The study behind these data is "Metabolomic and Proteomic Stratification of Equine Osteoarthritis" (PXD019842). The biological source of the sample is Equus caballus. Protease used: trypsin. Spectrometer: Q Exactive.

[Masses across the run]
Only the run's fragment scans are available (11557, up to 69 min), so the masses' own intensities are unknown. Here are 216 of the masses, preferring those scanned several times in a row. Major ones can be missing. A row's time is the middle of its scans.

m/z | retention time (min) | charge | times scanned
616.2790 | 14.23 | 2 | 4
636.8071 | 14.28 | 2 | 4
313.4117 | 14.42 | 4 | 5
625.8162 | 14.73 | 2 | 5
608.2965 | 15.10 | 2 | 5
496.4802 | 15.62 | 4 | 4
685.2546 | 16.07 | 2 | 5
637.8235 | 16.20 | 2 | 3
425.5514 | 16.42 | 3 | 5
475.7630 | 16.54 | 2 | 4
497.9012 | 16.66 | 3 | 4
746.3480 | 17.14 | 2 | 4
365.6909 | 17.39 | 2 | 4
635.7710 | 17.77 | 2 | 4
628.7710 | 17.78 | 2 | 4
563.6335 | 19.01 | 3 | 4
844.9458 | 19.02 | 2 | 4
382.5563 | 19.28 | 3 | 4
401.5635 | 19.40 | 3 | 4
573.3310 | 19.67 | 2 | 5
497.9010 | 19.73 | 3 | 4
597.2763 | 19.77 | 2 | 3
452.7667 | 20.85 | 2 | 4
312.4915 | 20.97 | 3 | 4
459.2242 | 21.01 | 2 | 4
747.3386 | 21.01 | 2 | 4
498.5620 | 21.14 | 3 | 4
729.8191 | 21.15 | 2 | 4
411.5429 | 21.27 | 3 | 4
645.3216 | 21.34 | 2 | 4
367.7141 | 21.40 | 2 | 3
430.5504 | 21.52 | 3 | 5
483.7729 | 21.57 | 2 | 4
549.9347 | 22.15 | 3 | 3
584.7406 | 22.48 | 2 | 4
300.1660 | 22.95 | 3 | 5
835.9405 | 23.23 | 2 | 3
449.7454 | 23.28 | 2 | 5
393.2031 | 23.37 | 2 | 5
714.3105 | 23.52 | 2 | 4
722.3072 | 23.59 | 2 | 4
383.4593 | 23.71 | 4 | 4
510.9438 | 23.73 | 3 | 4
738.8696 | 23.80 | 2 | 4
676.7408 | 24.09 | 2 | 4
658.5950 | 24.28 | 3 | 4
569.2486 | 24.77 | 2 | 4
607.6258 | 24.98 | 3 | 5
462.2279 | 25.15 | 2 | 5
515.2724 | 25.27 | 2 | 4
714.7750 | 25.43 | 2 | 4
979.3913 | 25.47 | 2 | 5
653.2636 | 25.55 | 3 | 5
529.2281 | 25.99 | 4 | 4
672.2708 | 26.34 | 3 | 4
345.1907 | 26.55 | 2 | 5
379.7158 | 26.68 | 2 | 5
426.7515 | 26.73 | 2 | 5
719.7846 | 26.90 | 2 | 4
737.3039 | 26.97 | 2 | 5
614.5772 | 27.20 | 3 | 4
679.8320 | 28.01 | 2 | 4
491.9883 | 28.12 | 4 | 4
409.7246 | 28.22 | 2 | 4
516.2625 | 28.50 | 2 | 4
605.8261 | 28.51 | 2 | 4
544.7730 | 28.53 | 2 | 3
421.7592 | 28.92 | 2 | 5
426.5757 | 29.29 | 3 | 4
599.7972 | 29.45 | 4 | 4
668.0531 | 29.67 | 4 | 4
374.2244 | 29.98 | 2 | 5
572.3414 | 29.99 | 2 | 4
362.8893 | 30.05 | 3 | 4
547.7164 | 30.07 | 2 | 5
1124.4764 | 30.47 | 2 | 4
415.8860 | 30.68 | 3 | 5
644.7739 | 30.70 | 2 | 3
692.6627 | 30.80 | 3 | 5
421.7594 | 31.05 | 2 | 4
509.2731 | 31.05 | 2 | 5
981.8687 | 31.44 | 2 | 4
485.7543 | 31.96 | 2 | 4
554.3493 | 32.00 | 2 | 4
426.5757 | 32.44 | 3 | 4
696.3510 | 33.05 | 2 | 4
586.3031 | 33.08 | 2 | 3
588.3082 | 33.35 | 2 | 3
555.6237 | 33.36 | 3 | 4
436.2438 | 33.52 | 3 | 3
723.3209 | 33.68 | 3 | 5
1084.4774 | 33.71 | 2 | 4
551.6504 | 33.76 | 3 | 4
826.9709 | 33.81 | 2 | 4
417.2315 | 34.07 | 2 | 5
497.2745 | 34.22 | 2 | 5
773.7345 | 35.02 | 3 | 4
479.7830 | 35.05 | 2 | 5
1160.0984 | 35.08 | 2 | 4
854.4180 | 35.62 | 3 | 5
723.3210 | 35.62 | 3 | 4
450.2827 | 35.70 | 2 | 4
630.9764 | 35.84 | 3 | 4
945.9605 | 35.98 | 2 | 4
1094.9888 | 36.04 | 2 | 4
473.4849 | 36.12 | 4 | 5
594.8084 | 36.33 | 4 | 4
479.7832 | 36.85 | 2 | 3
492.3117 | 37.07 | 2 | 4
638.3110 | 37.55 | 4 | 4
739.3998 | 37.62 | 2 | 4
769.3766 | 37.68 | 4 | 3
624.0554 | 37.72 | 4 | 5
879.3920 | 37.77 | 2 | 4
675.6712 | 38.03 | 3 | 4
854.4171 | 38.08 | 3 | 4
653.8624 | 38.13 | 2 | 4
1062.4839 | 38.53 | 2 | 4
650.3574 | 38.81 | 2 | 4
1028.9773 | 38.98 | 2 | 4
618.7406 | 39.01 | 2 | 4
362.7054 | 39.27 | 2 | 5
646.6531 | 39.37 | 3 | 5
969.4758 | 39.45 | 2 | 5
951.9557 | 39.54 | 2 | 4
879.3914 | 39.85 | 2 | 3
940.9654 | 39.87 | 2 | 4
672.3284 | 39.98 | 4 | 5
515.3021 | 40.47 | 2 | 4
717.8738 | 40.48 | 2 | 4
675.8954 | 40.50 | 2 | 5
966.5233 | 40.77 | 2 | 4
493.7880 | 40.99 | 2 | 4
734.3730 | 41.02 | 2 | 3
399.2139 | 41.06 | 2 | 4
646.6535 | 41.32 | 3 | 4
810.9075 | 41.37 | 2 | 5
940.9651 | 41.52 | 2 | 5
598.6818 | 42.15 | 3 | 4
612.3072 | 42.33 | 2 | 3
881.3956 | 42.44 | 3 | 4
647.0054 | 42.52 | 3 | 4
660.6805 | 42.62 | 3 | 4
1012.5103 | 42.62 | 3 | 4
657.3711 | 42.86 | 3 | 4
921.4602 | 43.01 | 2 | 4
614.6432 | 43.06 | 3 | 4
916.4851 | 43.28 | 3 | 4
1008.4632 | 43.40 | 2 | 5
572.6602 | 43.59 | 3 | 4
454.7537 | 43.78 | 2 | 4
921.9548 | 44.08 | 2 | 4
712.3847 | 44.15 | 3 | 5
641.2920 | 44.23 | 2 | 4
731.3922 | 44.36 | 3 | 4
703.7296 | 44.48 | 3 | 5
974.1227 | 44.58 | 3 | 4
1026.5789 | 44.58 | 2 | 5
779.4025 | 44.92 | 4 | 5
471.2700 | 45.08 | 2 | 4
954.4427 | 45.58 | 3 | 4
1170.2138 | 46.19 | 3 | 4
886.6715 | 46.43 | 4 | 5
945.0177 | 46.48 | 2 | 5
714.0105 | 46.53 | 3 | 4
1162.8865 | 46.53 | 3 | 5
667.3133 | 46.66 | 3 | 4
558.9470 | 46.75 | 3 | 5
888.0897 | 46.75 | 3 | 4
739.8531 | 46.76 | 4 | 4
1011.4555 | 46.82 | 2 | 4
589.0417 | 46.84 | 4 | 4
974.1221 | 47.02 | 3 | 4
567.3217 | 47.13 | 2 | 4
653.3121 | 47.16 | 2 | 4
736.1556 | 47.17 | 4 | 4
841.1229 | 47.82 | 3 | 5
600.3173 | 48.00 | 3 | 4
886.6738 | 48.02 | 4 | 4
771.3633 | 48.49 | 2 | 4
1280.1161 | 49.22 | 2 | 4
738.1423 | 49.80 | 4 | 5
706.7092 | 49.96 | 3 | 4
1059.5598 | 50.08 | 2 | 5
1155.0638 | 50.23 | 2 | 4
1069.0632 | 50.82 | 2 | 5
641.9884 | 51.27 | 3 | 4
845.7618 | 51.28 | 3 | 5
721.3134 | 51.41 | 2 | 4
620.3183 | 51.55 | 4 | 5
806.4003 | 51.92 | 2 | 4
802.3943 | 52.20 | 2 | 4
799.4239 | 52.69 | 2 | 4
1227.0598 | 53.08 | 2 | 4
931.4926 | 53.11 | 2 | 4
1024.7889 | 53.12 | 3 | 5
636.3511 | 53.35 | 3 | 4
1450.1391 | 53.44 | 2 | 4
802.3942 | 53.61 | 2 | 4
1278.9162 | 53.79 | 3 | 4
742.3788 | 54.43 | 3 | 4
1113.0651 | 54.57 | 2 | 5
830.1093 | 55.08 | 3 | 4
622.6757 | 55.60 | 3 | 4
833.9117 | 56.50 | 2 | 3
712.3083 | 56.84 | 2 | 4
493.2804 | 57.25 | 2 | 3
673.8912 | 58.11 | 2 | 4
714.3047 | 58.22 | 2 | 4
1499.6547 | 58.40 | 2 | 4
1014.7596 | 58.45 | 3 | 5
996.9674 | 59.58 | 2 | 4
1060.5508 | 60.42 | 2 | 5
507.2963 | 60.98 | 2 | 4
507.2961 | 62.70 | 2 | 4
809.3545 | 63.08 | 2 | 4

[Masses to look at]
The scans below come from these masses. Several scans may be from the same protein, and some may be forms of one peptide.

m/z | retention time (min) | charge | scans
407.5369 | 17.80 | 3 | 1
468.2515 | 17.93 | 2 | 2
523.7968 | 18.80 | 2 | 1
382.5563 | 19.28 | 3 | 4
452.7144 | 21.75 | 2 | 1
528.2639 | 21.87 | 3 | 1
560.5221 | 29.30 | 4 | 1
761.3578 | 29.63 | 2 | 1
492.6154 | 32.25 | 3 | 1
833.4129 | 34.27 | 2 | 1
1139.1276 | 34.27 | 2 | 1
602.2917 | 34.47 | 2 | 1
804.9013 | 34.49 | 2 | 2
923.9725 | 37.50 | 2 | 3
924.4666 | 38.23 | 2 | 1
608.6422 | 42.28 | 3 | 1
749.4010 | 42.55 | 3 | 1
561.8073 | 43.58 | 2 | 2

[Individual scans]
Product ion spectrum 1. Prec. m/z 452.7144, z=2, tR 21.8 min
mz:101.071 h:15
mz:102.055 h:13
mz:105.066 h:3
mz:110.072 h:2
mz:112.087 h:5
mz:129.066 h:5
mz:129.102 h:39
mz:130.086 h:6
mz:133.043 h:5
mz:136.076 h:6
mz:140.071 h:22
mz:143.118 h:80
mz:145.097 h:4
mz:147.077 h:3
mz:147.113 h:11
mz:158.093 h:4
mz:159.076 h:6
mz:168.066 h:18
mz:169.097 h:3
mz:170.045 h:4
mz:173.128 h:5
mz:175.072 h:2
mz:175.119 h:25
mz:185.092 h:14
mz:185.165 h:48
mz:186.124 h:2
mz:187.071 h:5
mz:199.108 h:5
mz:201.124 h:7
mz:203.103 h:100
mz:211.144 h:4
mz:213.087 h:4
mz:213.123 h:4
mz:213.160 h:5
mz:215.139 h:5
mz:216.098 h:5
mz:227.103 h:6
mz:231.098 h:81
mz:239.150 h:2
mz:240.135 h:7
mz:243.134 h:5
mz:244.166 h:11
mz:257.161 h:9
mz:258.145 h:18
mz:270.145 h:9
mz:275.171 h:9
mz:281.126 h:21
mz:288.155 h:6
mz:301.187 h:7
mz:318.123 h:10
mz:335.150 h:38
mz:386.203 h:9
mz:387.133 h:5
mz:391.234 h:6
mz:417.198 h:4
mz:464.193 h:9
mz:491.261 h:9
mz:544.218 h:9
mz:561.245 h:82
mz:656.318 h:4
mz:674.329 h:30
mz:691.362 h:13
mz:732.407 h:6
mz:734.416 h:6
Sequence: TELPEC[Carbamidomethyl]R
Assignment confidence: 0.99
From: Beta-2-glycoprotein 1 (APOH, F6Z041)
Interpreted peaks:
m/z 102.06: Imm-E
m/z 112.09: Imm-R-NH3
m/z 133.04: Imm-C(cam)
m/z 158.09: y1-NH3
m/z 175.12: y1
m/z 199.11: int. PE-CO
m/z 203.10: a2
m/z 211.14: int. LP
m/z 213.09: b2-H2O
m/z 215.14: int. EL-CO
m/z 227.10: int. PE
m/z 231.10: b2
m/z 243.13: int. EL
m/z 281.13: y4^2
m/z 318.12: y2-NH3
m/z 335.15: y2
m/z 387.13: int. PEC[Carbamidomethyl]
m/z 464.19: y3
m/z 544.22: y4-NH3
m/z 561.25: y4
m/z 656.32: y5-H2O
m/z 674.33: y5

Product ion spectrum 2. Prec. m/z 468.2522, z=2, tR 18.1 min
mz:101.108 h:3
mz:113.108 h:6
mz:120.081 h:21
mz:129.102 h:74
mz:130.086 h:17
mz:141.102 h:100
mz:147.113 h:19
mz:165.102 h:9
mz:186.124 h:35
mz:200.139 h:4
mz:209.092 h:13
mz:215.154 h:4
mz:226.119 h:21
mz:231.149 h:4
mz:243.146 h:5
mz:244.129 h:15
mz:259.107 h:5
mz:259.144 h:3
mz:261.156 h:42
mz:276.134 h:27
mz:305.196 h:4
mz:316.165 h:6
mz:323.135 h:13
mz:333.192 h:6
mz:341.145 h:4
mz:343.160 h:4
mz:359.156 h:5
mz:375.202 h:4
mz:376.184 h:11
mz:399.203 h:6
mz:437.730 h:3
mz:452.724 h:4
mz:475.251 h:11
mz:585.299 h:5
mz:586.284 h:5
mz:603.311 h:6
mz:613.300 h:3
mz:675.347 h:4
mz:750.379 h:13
Sequence: [Carbamidomethyl]-KFQVDNK
Assignment confidence: 0.85
Competing matches: K[Carbamidomethyl]FQVDNK, 0.05
From: Alpha-2-macroglobulin (A2M, F6RI47)
Interpreted peaks (best match):
m/z 101.11: Imm-K
m/z 120.08: Imm-F
m/z 129.10: y1-H2O
m/z 130.09: y1-NH3
m/z 147.11: y1
m/z 186.12: b1
m/z 243.15: y2-H2O
m/z 244.13: y2-NH3
m/z 261.16: y2
m/z 276.13: int. FQ
m/z 305.20: a2
m/z 316.17: b2-NH3
m/z 333.19: b2
m/z 343.16: int. QVD
m/z 359.16: y3-NH3
m/z 375.20: int. FQV
m/z 376.18: y3
m/z 475.25: y4
m/z 585.30: y5-H2O
m/z 586.28: y5-NH3
m/z 603.31: y5
m/z 675.35: b5
m/z 750.38: y6

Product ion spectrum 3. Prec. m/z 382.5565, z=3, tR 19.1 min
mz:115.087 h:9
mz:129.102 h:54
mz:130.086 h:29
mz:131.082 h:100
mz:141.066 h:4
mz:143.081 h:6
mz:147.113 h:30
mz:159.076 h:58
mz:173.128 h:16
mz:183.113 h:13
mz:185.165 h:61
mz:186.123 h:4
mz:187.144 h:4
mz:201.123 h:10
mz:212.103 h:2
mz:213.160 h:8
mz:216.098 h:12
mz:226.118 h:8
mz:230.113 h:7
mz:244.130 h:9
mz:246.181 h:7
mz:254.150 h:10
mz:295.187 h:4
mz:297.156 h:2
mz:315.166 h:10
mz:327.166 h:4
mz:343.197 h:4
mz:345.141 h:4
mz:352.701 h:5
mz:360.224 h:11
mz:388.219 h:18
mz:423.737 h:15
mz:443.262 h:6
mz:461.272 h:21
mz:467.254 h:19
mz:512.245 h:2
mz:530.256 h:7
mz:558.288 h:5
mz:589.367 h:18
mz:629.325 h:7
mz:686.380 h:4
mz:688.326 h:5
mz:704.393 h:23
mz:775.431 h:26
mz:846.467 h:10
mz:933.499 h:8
Sequence: VLSAADKTNVK
Assignment confidence: 0.99
From: Hemoglobin subunit alpha (HBA, P01958) (or a close relative)
Interpreted peaks:
m/z 115.09: int. AA-CO
m/z 129.10: y1-H2O
m/z 130.09: y1-NH3
m/z 131.08: int. SA-CO
m/z 141.07: int. SA-H2O
m/z 143.08: int. AA
m/z 147.11: y1
m/z 159.08: int. SA
m/z 173.13: int. LS-CO
m/z 183.11: int. LS-H2O
m/z 185.17: a2
m/z 201.12: int. LS
m/z 212.10: int. SAA-H2O
m/z 213.16: b2
m/z 216.10: int. TN
m/z 230.11: int. SAA
m/z 244.13: int. DK
m/z 246.18: y2
m/z 295.19: y5^2
m/z 315.17: int. ADK
m/z 343.20: b7^2
m/z 345.14: int. SAAD
m/z 352.70: y6^2
m/z 360.22: y3
m/z 388.22: y7^2
m/z 423.74: y8^2
m/z 443.26: y4-H2O
m/z 461.27: y4
m/z 467.25: y9^2
m/z 589.37: y5
m/z 686.38: y6-H2O
m/z 704.39: y6
m/z 775.43: y7
m/z 846.47: y8
m/z 933.50: y9

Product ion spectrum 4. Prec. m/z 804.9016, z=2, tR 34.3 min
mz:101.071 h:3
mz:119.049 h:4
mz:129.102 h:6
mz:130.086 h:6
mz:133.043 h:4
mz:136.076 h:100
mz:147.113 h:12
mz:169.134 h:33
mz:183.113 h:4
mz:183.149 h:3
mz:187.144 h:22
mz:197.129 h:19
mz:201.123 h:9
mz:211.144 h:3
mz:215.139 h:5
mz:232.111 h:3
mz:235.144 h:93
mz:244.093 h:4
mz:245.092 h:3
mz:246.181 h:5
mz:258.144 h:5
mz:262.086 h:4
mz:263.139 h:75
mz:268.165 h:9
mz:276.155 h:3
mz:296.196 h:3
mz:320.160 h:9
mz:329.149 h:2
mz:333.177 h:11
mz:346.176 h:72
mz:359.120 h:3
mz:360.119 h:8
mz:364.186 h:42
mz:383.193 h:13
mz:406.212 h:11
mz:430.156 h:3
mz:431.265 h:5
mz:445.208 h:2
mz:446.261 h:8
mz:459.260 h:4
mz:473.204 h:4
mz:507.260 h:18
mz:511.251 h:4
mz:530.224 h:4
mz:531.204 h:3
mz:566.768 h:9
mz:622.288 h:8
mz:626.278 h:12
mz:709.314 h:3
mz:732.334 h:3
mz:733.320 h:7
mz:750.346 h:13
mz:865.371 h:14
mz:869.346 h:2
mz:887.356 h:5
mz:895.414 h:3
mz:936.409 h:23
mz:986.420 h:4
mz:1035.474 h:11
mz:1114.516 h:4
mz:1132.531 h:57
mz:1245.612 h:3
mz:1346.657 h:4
Sequence: YVTLPVADQDTC[Carbamidomethyl]VK
Assignment confidence: 0.99
From: Haptoglobin (LOC100067869, F6XWM5)
Interpreted peaks:
m/z 101.07: Imm-Q
m/z 129.10: y1-H2O
m/z 130.09: y1-NH3
m/z 133.04: Imm-C(cam)
m/z 136.08: Imm-Y
m/z 147.11: y1
m/z 169.13: int. PV-CO
m/z 183.11: int. VT-H2O
m/z 183.15: int. LP-CO
m/z 187.14: int. TL-CO
m/z 197.13: int. PV
m/z 201.12: int. VT
m/z 211.14: int. LP
m/z 215.14: int. TL
m/z 235.14: a2
m/z 244.09: int. DQ
m/z 246.18: y2
m/z 262.09: int. TC[Carbamidomethyl]
m/z 263.14: b2
m/z 268.17: int. PVA
m/z 346.18: b3-H2O
m/z 359.12: int. DQD
m/z 364.19: b3
m/z 383.19: int. PVAD
m/z 406.21: y3
m/z 430.16: int. ADQD
m/z 459.26: b4-H2O
m/z 507.26: y4
m/z 511.25: int. PVADQ
m/z 566.77: y10^2
m/z 622.29: y5
m/z 626.28: int. PVADQD
m/z 732.33: y6-H2O
m/z 733.32: y6-NH3
m/z 750.35: y6
m/z 865.37: y7
m/z 936.41: y8
m/z 1035.47: y9
m/z 1114.52: y10-H2O
m/z 1132.53: y10
m/z 1245.61: y11
m/z 1346.66: y12

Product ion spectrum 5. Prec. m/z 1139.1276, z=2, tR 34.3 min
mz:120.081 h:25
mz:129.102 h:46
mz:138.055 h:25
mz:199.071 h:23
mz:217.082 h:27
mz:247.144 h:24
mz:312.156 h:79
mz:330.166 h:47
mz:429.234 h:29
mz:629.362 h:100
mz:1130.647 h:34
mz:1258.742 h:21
Sequence: ESLVFVQTDKPIYKPGQTVK
Assignment confidence: 0.90
From: Alpha-2-macroglobulin (A2M, F6RI47)
Interpreted peaks:
m/z 120.08: Imm-F
m/z 129.10: y1-H2O
m/z 199.07: b2-H2O
m/z 217.08: b2
m/z 247.14: int. VF
m/z 312.16: b3-H2O
m/z 330.17: b3
m/z 429.23: b4
m/z 629.36: y6
m/z 1130.65: y10
m/z 1258.74: y11

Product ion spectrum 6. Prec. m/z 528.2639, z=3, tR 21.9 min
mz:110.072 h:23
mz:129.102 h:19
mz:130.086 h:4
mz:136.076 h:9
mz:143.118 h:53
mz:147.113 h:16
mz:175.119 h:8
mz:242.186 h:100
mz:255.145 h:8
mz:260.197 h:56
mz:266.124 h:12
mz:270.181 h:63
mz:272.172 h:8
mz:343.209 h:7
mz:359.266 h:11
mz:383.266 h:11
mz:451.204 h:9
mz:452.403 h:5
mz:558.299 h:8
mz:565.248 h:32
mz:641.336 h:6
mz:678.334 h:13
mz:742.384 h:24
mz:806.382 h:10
Sequence: HQGQNLVTM[Oxidation]NTAPR
Assignment confidence: 0.99
From: Amine oxidase (G6PC1, F7DLT3)
Interpreted peaks:
m/z 110.07: Imm-H
m/z 175.12: y1
m/z 255.15: y2-NH3
m/z 266.12: b2
m/z 272.17: y2
m/z 343.21: y3
m/z 451.20: b4
m/z 558.30: y5
m/z 565.25: b5
m/z 641.34: y6-CH4SO
m/z 678.33: b6
m/z 742.38: y7-CH4SO
m/z 806.38: y7

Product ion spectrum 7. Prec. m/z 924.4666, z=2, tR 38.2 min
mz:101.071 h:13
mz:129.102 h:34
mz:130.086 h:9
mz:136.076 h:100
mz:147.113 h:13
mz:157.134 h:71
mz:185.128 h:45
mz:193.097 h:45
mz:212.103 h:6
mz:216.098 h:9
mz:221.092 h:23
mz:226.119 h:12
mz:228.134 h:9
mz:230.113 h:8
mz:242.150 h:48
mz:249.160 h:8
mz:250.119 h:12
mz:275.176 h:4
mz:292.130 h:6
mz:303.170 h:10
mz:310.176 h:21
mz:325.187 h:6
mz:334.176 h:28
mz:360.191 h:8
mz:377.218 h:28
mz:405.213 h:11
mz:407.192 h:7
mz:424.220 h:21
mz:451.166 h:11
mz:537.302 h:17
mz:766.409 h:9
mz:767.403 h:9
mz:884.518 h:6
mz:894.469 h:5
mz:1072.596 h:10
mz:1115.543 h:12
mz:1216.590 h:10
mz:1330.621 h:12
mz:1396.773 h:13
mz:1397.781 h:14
Sequence: AIGYLNTGYQ[Deamidated]TQLNYK
Assignment confidence: 0.45
Competing matches: AIGYLNTGYQTQ[Deamidated]LNYK, 0.15; another sequence or form, 0.40
From: Alpha-2-macroglobulin (A2M, F6RI47), if the peptide is right
Interpreted peaks (best match):
m/z 101.07: Imm-Q
m/z 129.10: y1-H2O
m/z 130.09: y1-NH3
m/z 136.08: Imm-Y
m/z 147.11: y1
m/z 157.13: a2
m/z 185.13: b2
m/z 193.10: int. GY-CO
m/z 212.10: int. TQ-H2O
m/z 216.10: int. NT
m/z 221.09: int. GY
m/z 228.13: int. LN
m/z 230.11: int. TQ
m/z 242.15: b3
m/z 310.18: y2
m/z 334.18: int. IGY
m/z 377.22: a4
m/z 405.21: b4
m/z 407.19: y3-NH3
m/z 424.22: y3
m/z 537.30: y4
m/z 766.41: y6
m/z 1115.54: y9
m/z 1216.59: y10
m/z 1330.62: y11

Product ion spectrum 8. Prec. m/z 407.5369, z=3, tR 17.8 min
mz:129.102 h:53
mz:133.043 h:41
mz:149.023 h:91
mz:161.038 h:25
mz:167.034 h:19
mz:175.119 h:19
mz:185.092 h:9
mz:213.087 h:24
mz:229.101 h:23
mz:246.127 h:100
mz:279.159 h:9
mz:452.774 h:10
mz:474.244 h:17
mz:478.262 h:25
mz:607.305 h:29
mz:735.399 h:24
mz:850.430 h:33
Sequence: C[Carbamidomethyl]LPDKETTTR
Assignment confidence: 0.99
From: Prothrombin (F2, F7BFJ1)
Interpreted peaks:
m/z 133.04: a1
m/z 175.12: y1
m/z 185.09: int. PD-CO
m/z 213.09: int. PD
m/z 246.13: a2
m/z 474.24: y8^2
m/z 478.26: y4
m/z 607.31: y5
m/z 735.40: y6
m/z 850.43: y7

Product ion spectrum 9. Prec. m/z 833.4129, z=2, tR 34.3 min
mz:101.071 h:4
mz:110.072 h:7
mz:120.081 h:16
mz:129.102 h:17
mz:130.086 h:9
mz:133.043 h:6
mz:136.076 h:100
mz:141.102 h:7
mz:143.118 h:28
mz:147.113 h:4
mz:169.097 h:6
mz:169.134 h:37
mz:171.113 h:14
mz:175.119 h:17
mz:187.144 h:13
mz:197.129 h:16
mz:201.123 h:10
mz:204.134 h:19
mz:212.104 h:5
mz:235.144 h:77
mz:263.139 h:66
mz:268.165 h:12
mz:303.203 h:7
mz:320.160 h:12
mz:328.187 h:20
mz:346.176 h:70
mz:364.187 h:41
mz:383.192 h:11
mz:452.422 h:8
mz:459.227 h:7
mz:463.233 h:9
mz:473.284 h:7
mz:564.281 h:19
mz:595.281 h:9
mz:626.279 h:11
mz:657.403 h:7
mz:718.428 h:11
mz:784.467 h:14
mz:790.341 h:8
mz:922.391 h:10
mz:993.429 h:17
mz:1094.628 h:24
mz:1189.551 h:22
Sequence: none found

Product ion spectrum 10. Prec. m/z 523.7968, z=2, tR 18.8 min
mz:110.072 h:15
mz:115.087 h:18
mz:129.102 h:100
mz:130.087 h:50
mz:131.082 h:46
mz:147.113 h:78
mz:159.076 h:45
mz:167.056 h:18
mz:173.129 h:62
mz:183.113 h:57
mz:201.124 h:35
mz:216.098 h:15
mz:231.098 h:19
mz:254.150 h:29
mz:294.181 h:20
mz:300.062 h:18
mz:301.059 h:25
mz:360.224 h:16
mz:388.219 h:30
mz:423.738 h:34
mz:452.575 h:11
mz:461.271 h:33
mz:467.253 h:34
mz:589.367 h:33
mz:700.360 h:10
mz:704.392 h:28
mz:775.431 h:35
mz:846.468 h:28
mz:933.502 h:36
Against scan 3, the neutral mass is about 99.07 Da lighter. The peaks in common include that scan's y5, y6, y7, y7^2, y8, y8^2, y9 and y9^2.
Sequence: LSAADKTNVK
Assignment confidence: 0.99
From: Hemoglobin subunit alpha (HBA, P01958) (or a close relative)
Interpreted peaks:
m/z 129.10: y1-H2O
m/z 130.09: y1-NH3
m/z 131.08: int. SA-CO
m/z 147.11: y1
m/z 159.08: int. SA
m/z 173.13: a2
m/z 183.11: b2-H2O
m/z 201.12: b2
m/z 216.10: int. TN
m/z 254.15: b3-H2O
m/z 360.22: y3
m/z 388.22: y7^2
m/z 423.74: y8^2
m/z 461.27: y4
m/z 467.25: y9^2
m/z 589.37: y5
m/z 704.39: y6
m/z 775.43: y7
m/z 846.47: y8
m/z 933.50: y9

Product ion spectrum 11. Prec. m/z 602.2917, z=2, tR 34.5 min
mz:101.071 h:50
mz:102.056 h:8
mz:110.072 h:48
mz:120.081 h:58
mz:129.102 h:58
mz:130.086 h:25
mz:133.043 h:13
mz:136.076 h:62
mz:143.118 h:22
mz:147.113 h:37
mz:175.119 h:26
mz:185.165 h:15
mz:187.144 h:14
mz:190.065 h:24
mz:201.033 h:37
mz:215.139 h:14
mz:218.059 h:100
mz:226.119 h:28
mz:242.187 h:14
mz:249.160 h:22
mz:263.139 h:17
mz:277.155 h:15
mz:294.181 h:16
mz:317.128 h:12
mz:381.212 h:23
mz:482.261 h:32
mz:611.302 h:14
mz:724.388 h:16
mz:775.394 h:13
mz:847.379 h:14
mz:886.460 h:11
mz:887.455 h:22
Sequence: GC[Carbamidomethyl]VYLQ[Deamidated]TSFK
Assignment confidence: 0.99
From: Alpha-2-macroglobulin (A2M, F6RI47)
Interpreted peaks:
m/z 120.08: Imm-F
m/z 129.10: y1-H2O
m/z 130.09: y1-NH3
m/z 133.04: Imm-C(cam)
m/z 136.08: Imm-Y
m/z 147.11: y1
m/z 190.07: a2
m/z 218.06: b2
m/z 263.14: int. VY
m/z 277.16: y2-NH3
m/z 294.18: y2
m/z 317.13: b3
m/z 381.21: y3
m/z 482.26: y4
m/z 611.30: y5
m/z 724.39: y6
m/z 887.46: y7

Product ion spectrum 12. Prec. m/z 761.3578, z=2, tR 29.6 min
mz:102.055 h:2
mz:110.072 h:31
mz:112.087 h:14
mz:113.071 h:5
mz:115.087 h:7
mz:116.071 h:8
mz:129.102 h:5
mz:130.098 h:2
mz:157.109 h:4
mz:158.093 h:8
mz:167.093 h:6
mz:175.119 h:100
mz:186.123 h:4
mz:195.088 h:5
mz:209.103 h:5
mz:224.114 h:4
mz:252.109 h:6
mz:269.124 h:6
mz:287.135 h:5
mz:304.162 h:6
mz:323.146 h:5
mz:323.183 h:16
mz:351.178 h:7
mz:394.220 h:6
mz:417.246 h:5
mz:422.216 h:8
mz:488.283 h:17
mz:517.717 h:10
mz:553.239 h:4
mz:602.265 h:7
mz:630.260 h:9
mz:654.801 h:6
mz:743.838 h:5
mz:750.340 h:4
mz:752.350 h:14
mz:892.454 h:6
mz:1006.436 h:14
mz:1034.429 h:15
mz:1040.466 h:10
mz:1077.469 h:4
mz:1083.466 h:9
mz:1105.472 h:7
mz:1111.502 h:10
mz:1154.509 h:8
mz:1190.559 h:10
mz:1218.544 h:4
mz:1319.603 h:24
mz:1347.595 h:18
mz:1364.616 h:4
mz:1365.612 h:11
Sequence: VGGHAGEFGAEALER and a sodium ion in place of a proton (+21.982 Da), position not fixed by the fragments
Assignment confidence: 0.90
From: a variant or close relative of Hemoglobin subunit alpha (HBA, P01958)
Interpreted peaks:
m/z 102.06: Imm-E
m/z 110.07: Imm-H
m/z 112.09: Imm-R-NH3
m/z 129.10: a2
m/z 157.11: y1-H2O
m/z 158.09: y1-NH3
m/z 167.09: int. GH-CO
m/z 175.12: y1
m/z 186.12: a3
m/z 195.09: int. GH
m/z 209.10: int. HA
m/z 252.11: int. GGH
m/z 287.14: y2-NH3
m/z 304.16: y2
m/z 323.15: int. GGHA
m/z 323.18: a4
m/z 351.18: b4
m/z 394.22: a5
m/z 417.25: y3
m/z 422.22: b5
m/z 488.28: y4
m/z 517.72: b11^2
m/z 553.24: b12^2
m/z 602.27: a7
m/z 630.26: b7
m/z 654.80: y12^2
m/z 752.35: precursor-H2O^2
m/z 892.45: y8
m/z 1006.44: a11
m/z 1034.43: b11
m/z 1077.47: a12
m/z 1083.47: y10-NH3
m/z 1105.47: b12
m/z 1154.51: y11-NH3
m/z 1190.56: a13
m/z 1218.54: b13
m/z 1319.60: a14
m/z 1347.60: b14
m/z 1365.61: y13

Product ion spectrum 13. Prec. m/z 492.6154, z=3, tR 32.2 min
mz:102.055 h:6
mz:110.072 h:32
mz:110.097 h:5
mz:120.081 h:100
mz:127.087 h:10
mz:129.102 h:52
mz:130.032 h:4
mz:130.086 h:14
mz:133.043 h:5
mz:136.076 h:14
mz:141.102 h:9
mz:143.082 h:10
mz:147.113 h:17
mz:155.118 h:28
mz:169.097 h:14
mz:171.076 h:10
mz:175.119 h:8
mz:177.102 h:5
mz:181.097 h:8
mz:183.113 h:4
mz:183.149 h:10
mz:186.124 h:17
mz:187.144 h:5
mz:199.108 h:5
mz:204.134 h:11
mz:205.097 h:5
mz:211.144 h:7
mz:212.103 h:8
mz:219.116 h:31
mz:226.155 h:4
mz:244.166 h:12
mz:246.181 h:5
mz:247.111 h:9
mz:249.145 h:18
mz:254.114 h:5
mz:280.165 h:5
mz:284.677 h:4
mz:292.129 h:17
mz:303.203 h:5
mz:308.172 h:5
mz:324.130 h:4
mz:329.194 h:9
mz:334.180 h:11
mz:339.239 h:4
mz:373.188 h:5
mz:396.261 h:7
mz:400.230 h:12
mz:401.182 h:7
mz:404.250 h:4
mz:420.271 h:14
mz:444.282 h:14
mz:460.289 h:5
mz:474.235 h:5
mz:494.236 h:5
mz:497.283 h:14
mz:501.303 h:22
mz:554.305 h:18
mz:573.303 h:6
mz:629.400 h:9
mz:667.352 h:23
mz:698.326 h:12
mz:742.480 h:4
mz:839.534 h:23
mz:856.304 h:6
Sequence: M[Oxidation]VSGFVPLK[Carbamidomethyl]PTVK
Assignment confidence: 0.65
Competing matches: another sequence or form, 0.35
From: Alpha-2-macroglobulin (A2M, F6RI47), if the peptide is right
Interpreted peaks:
m/z 120.08: Imm-F
m/z 129.10: y1-H2O
m/z 130.09: y1-NH3
m/z 147.11: y1
m/z 183.11: b2-CH4SO
m/z 219.12: a2
m/z 246.18: y2
m/z 247.11: b2
m/z 292.13: int. SGF
m/z 396.26: int. PLK[Carbamidomethyl]
m/z 420.27: y7^2
m/z 444.28: y4
m/z 474.24: b5-CH4SO
m/z 573.30: b6-CH4SO
m/z 629.40: y5
m/z 742.48: y6
m/z 839.53: y7

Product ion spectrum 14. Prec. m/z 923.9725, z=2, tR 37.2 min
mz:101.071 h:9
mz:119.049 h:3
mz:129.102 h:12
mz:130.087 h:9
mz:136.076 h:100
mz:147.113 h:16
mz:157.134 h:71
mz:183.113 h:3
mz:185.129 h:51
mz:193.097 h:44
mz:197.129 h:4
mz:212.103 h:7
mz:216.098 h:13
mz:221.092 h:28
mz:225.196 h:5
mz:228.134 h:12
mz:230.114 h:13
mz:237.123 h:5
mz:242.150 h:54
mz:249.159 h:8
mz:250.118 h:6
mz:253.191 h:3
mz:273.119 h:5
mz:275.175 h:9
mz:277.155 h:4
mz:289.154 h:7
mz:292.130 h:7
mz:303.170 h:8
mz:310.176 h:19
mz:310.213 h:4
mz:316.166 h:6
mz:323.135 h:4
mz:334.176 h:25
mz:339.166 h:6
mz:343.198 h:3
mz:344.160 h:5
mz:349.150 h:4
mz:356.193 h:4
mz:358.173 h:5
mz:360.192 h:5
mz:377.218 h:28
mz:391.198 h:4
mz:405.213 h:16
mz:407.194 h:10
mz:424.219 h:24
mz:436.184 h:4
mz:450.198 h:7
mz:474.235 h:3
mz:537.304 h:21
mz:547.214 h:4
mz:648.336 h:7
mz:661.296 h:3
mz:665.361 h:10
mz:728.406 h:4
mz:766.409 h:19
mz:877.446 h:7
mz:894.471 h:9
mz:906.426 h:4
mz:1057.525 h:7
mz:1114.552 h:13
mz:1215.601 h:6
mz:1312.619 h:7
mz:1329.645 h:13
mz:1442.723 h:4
Sequence: AIGYLNTGYQTQLNYK
Assignment confidence: 0.99
From: Alpha-2-macroglobulin (A2M, F6RI47)
Interpreted peaks:
m/z 101.07: Imm-Q
m/z 129.10: y1-H2O
m/z 130.09: y1-NH3
m/z 136.08: Imm-Y
m/z 147.11: y1
m/z 157.13: a2
m/z 185.13: b2
m/z 193.10: int. GY-CO
m/z 212.10: int. QT-H2O
m/z 216.10: int. NT
m/z 221.09: int. GY
m/z 228.13: int. LN
m/z 230.11: int. QT
m/z 242.15: b3
m/z 249.16: int. YL-CO
m/z 273.12: int. NTG
m/z 277.16: int. YL
m/z 292.13: int. YQ
m/z 310.18: y2
m/z 334.18: int. IGY
m/z 343.20: int. TQL
m/z 349.15: int. GYQ
m/z 356.19: int. QLN
m/z 358.17: int. QTQ
m/z 377.22: a4
m/z 391.20: int. YLN
m/z 405.21: b4
m/z 407.19: y3-NH3
m/z 424.22: y3
m/z 436.18: int. NTGY
m/z 450.20: int. TGYQ
m/z 537.30: y4
m/z 648.34: y5-NH3
m/z 665.36: y5
m/z 766.41: y6
m/z 877.45: y7-NH3
m/z 894.47: y7
m/z 1057.53: y8
m/z 1114.55: y9
m/z 1215.60: y10
m/z 1312.62: y11-NH3
m/z 1329.65: y11
m/z 1442.72: y12

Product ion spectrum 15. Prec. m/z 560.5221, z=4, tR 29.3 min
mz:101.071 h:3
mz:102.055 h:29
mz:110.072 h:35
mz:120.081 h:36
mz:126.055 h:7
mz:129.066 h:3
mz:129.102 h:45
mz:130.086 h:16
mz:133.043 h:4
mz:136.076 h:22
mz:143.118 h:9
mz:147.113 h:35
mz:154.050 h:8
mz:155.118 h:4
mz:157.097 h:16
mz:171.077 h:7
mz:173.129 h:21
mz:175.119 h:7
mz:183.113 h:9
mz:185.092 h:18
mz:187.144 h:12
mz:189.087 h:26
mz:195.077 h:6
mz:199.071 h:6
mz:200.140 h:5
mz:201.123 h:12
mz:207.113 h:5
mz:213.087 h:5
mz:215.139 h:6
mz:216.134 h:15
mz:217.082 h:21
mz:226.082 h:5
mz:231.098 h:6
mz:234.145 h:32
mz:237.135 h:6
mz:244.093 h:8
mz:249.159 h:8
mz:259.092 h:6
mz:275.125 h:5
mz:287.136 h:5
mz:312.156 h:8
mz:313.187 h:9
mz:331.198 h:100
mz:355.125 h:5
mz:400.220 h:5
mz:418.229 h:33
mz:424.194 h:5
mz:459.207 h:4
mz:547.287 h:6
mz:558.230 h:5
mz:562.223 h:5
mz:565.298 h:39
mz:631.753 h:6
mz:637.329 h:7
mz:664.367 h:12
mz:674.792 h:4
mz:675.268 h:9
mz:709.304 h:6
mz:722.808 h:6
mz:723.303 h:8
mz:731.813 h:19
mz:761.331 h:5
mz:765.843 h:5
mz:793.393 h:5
Sequence: LSEENEEAHHTANLVFSPSK
Assignment confidence: 0.99
From: Alpha-2-macroglobulin (A2M, F6RI47)
Interpreted peaks:
m/z 102.06: Imm-E
m/z 110.07: Imm-H
m/z 120.08: Imm-F
m/z 129.10: y1-H2O
m/z 130.09: y1-NH3
m/z 147.11: y1
m/z 157.10: y3-H2O^2
m/z 173.13: a2
m/z 183.11: b2-H2O
m/z 185.09: int. SP
m/z 189.09: int. SE-CO
m/z 199.07: int. SE-H2O
m/z 201.12: b2
m/z 216.13: y2-H2O
m/z 217.08: int. SE
m/z 226.08: int. EN-H2O
m/z 231.10: int. EE-CO
m/z 234.15: y2
m/z 244.09: int. EN
m/z 259.09: int. EE
m/z 275.13: int. HH
m/z 287.14: int. TAN
m/z 312.16: b3-H2O
m/z 313.19: y3-H2O
m/z 331.20: y3
m/z 400.22: y4-H2O
m/z 418.23: y4
m/z 424.19: int. HTAN
m/z 459.21: b4
m/z 547.29: y5-H2O
m/z 565.30: y5
m/z 664.37: y6
m/z 674.79: b12^2
m/z 722.81: b13-H2O^2
m/z 723.30: b13-NH3^2
m/z 731.81: b13^2

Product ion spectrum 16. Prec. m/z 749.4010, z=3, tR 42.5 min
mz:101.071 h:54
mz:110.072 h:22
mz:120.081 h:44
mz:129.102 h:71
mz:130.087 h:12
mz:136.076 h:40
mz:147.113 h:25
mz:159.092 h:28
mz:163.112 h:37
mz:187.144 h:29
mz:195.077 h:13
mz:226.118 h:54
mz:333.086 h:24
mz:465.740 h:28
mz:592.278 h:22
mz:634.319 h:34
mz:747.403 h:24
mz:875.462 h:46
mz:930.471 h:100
Sequence: KESAFALQVQTIPQIC[Carbamidomethyl]DGLK
Assignment confidence: 0.90
From: Alpha-2-macroglobulin (A2M, F6QAD8)
Interpreted peaks:
m/z 101.07: Imm-Q
m/z 120.08: Imm-F
m/z 129.10: y1-H2O
m/z 130.09: y1-NH3
m/z 147.11: y1
m/z 226.12: int. PQ
m/z 333.09: int. C[Carbamidomethyl]DG
m/z 465.74: y8^2
m/z 592.28: y5
m/z 634.32: b6
m/z 747.40: b7
m/z 875.46: b8
m/z 930.47: y8

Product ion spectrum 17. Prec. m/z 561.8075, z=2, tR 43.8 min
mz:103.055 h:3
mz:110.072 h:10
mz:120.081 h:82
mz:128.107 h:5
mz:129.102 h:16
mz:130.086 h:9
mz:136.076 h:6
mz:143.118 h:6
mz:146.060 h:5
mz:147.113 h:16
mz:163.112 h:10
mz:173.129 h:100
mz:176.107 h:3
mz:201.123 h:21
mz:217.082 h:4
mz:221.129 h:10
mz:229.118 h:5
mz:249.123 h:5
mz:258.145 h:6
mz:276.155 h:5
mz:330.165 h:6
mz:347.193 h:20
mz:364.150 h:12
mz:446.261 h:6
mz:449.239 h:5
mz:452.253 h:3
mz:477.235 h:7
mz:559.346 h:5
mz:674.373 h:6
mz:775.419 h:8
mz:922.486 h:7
Sequence: SLFTDLVAEK
Assignment confidence: 0.99
From: Alpha-2-macroglobulin (A2M, F6RI47)
Interpreted peaks:
m/z 120.08: Imm-F
m/z 129.10: y1-H2O
m/z 130.09: y1-NH3
m/z 147.11: y1
m/z 173.13: a2
m/z 201.12: b2
m/z 217.08: int. TD
m/z 221.13: int. FT-CO
m/z 229.12: int. DL
m/z 249.12: int. FT
m/z 258.15: y2-H2O
m/z 276.16: y2
m/z 330.17: y3-NH3
m/z 347.19: y3
m/z 364.15: int. FTD
m/z 446.26: y4
m/z 449.24: b4
m/z 477.24: int. LFTD
m/z 559.35: y5
m/z 674.37: y6
m/z 775.42: y7
m/z 922.49: y8

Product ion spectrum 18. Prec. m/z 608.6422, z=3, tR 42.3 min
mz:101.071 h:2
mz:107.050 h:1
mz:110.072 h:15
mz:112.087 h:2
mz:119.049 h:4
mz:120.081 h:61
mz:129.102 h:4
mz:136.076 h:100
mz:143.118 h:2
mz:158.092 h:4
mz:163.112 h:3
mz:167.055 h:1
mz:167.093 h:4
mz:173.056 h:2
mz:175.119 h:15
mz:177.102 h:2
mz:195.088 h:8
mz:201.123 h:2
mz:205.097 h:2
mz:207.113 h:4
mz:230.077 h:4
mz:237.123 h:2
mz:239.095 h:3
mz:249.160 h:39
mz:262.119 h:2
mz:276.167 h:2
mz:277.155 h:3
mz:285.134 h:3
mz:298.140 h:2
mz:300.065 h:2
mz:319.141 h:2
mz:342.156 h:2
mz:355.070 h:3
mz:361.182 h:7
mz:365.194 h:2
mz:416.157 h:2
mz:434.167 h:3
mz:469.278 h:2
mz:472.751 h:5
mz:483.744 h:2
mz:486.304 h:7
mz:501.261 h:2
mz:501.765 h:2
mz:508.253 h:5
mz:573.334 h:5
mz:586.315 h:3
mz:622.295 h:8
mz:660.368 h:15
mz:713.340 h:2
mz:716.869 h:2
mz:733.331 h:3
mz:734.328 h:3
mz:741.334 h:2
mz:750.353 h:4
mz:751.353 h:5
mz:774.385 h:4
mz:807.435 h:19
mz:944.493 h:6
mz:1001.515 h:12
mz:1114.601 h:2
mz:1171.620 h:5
Sequence: YIDGGFGLGHFSSPLTR
Assignment confidence: 0.99
From: Amine oxidase (G6PC1, F7DLT3)
Interpreted peaks:
m/z 110.07: Imm-H
m/z 112.09: Imm-R-NH3
m/z 120.08: Imm-F
m/z 136.08: Imm-Y
m/z 158.09: y1-NH3
m/z 167.09: int. GH-CO
m/z 173.06: int. DG
m/z 175.12: y1
m/z 177.10: int. GF-CO
m/z 195.09: int. GH
m/z 205.10: int. GF
m/z 230.08: int. DGG
m/z 249.16: a2
m/z 262.12: int. GGF
m/z 276.17: y2
m/z 277.16: b2
m/z 285.13: int. HF
m/z 319.14: int. GGFG
m/z 342.16: int. GHF
m/z 365.19: int. GLGH
m/z 469.28: y4-NH3
m/z 472.75: y8^2
m/z 486.30: y4
m/z 501.26: y9^2
m/z 501.77: y9^2 iso1
m/z 573.33: y5
m/z 586.32: y11^2
m/z 660.37: y6
m/z 716.87: y14^2
m/z 774.39: y15^2
m/z 807.44: y7
m/z 944.49: y8
m/z 1001.52: y9
m/z 1114.60: y10
m/z 1171.62: y11

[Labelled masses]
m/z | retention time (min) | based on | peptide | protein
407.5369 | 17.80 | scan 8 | C[Carbamidomethyl]LPDKETTTR | Prothrombin (F7BFJ1)
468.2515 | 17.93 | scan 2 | [Carbamidomethyl]-KFQVDNK (site uncertain) | A2M
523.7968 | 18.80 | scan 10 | LSAADKTNVK | HBA (or a close relative)
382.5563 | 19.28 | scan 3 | VLSAADKTNVK | HBA (or a close relative)
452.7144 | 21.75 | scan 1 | TELPEC[Carbamidomethyl]R | APOH
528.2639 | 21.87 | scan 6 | HQGQNLVTM[Oxidation]NTAPR | G6PC1
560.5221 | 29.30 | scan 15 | LSEENEEAHHTANLVFSPSK | A2M
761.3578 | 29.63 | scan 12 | VGGHAGEFGAEALER + a sodium ion in place of a proton (+21.982 Da) (site open) | a variant or close relative of HBA
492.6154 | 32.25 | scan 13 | M[Oxidation]VSGFVPLK[Carbamidomethyl]PTVK (uncertain) | A2M, if the peptide is right
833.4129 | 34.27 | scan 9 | no label | -
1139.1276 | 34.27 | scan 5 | ESLVFVQTDKPIYKPGQTVK | A2M
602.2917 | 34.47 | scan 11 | GC[Carbamidomethyl]VYLQ[Deamidated]TSFK | A2M
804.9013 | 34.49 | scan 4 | YVTLPVADQDTC[Carbamidomethyl]VK | Haptoglobin (F6XWM5)
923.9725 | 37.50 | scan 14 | AIGYLNTGYQTQLNYK | A2M
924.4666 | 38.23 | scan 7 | AIGYLNTGYQ[Deamidated]TQLNYK (only a guess) | A2M, if the peptide is right
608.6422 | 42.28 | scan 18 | YIDGGFGLGHFSSPLTR | G6PC1
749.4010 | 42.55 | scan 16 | KESAFALQVQTIPQIC[Carbamidomethyl]DGLK | A2M
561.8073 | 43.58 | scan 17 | SLFTDLVAEK | A2M

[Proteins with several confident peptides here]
- Scans 2, 5, 11, 14, 15 and 17: 6 peptides of Alpha-2-macroglobulin (A2M, F6RI47). These scans cover residues 72-81, 126-145, 437-456, 1007-1022, 1291-1297 and 1322-1331 of its 1476 residues. Scans 7 and 13 may belong here too.
- Scans 3, 10 and 12: 3 peptides of Hemoglobin subunit alpha (HBA, P01958) or of its close relatives.
- Scans 6 and 18: 2 peptides of Amine oxidase (G6PC1, F7DLT3). These scans cover residues 202-215 and 383-399 of its 791 residues.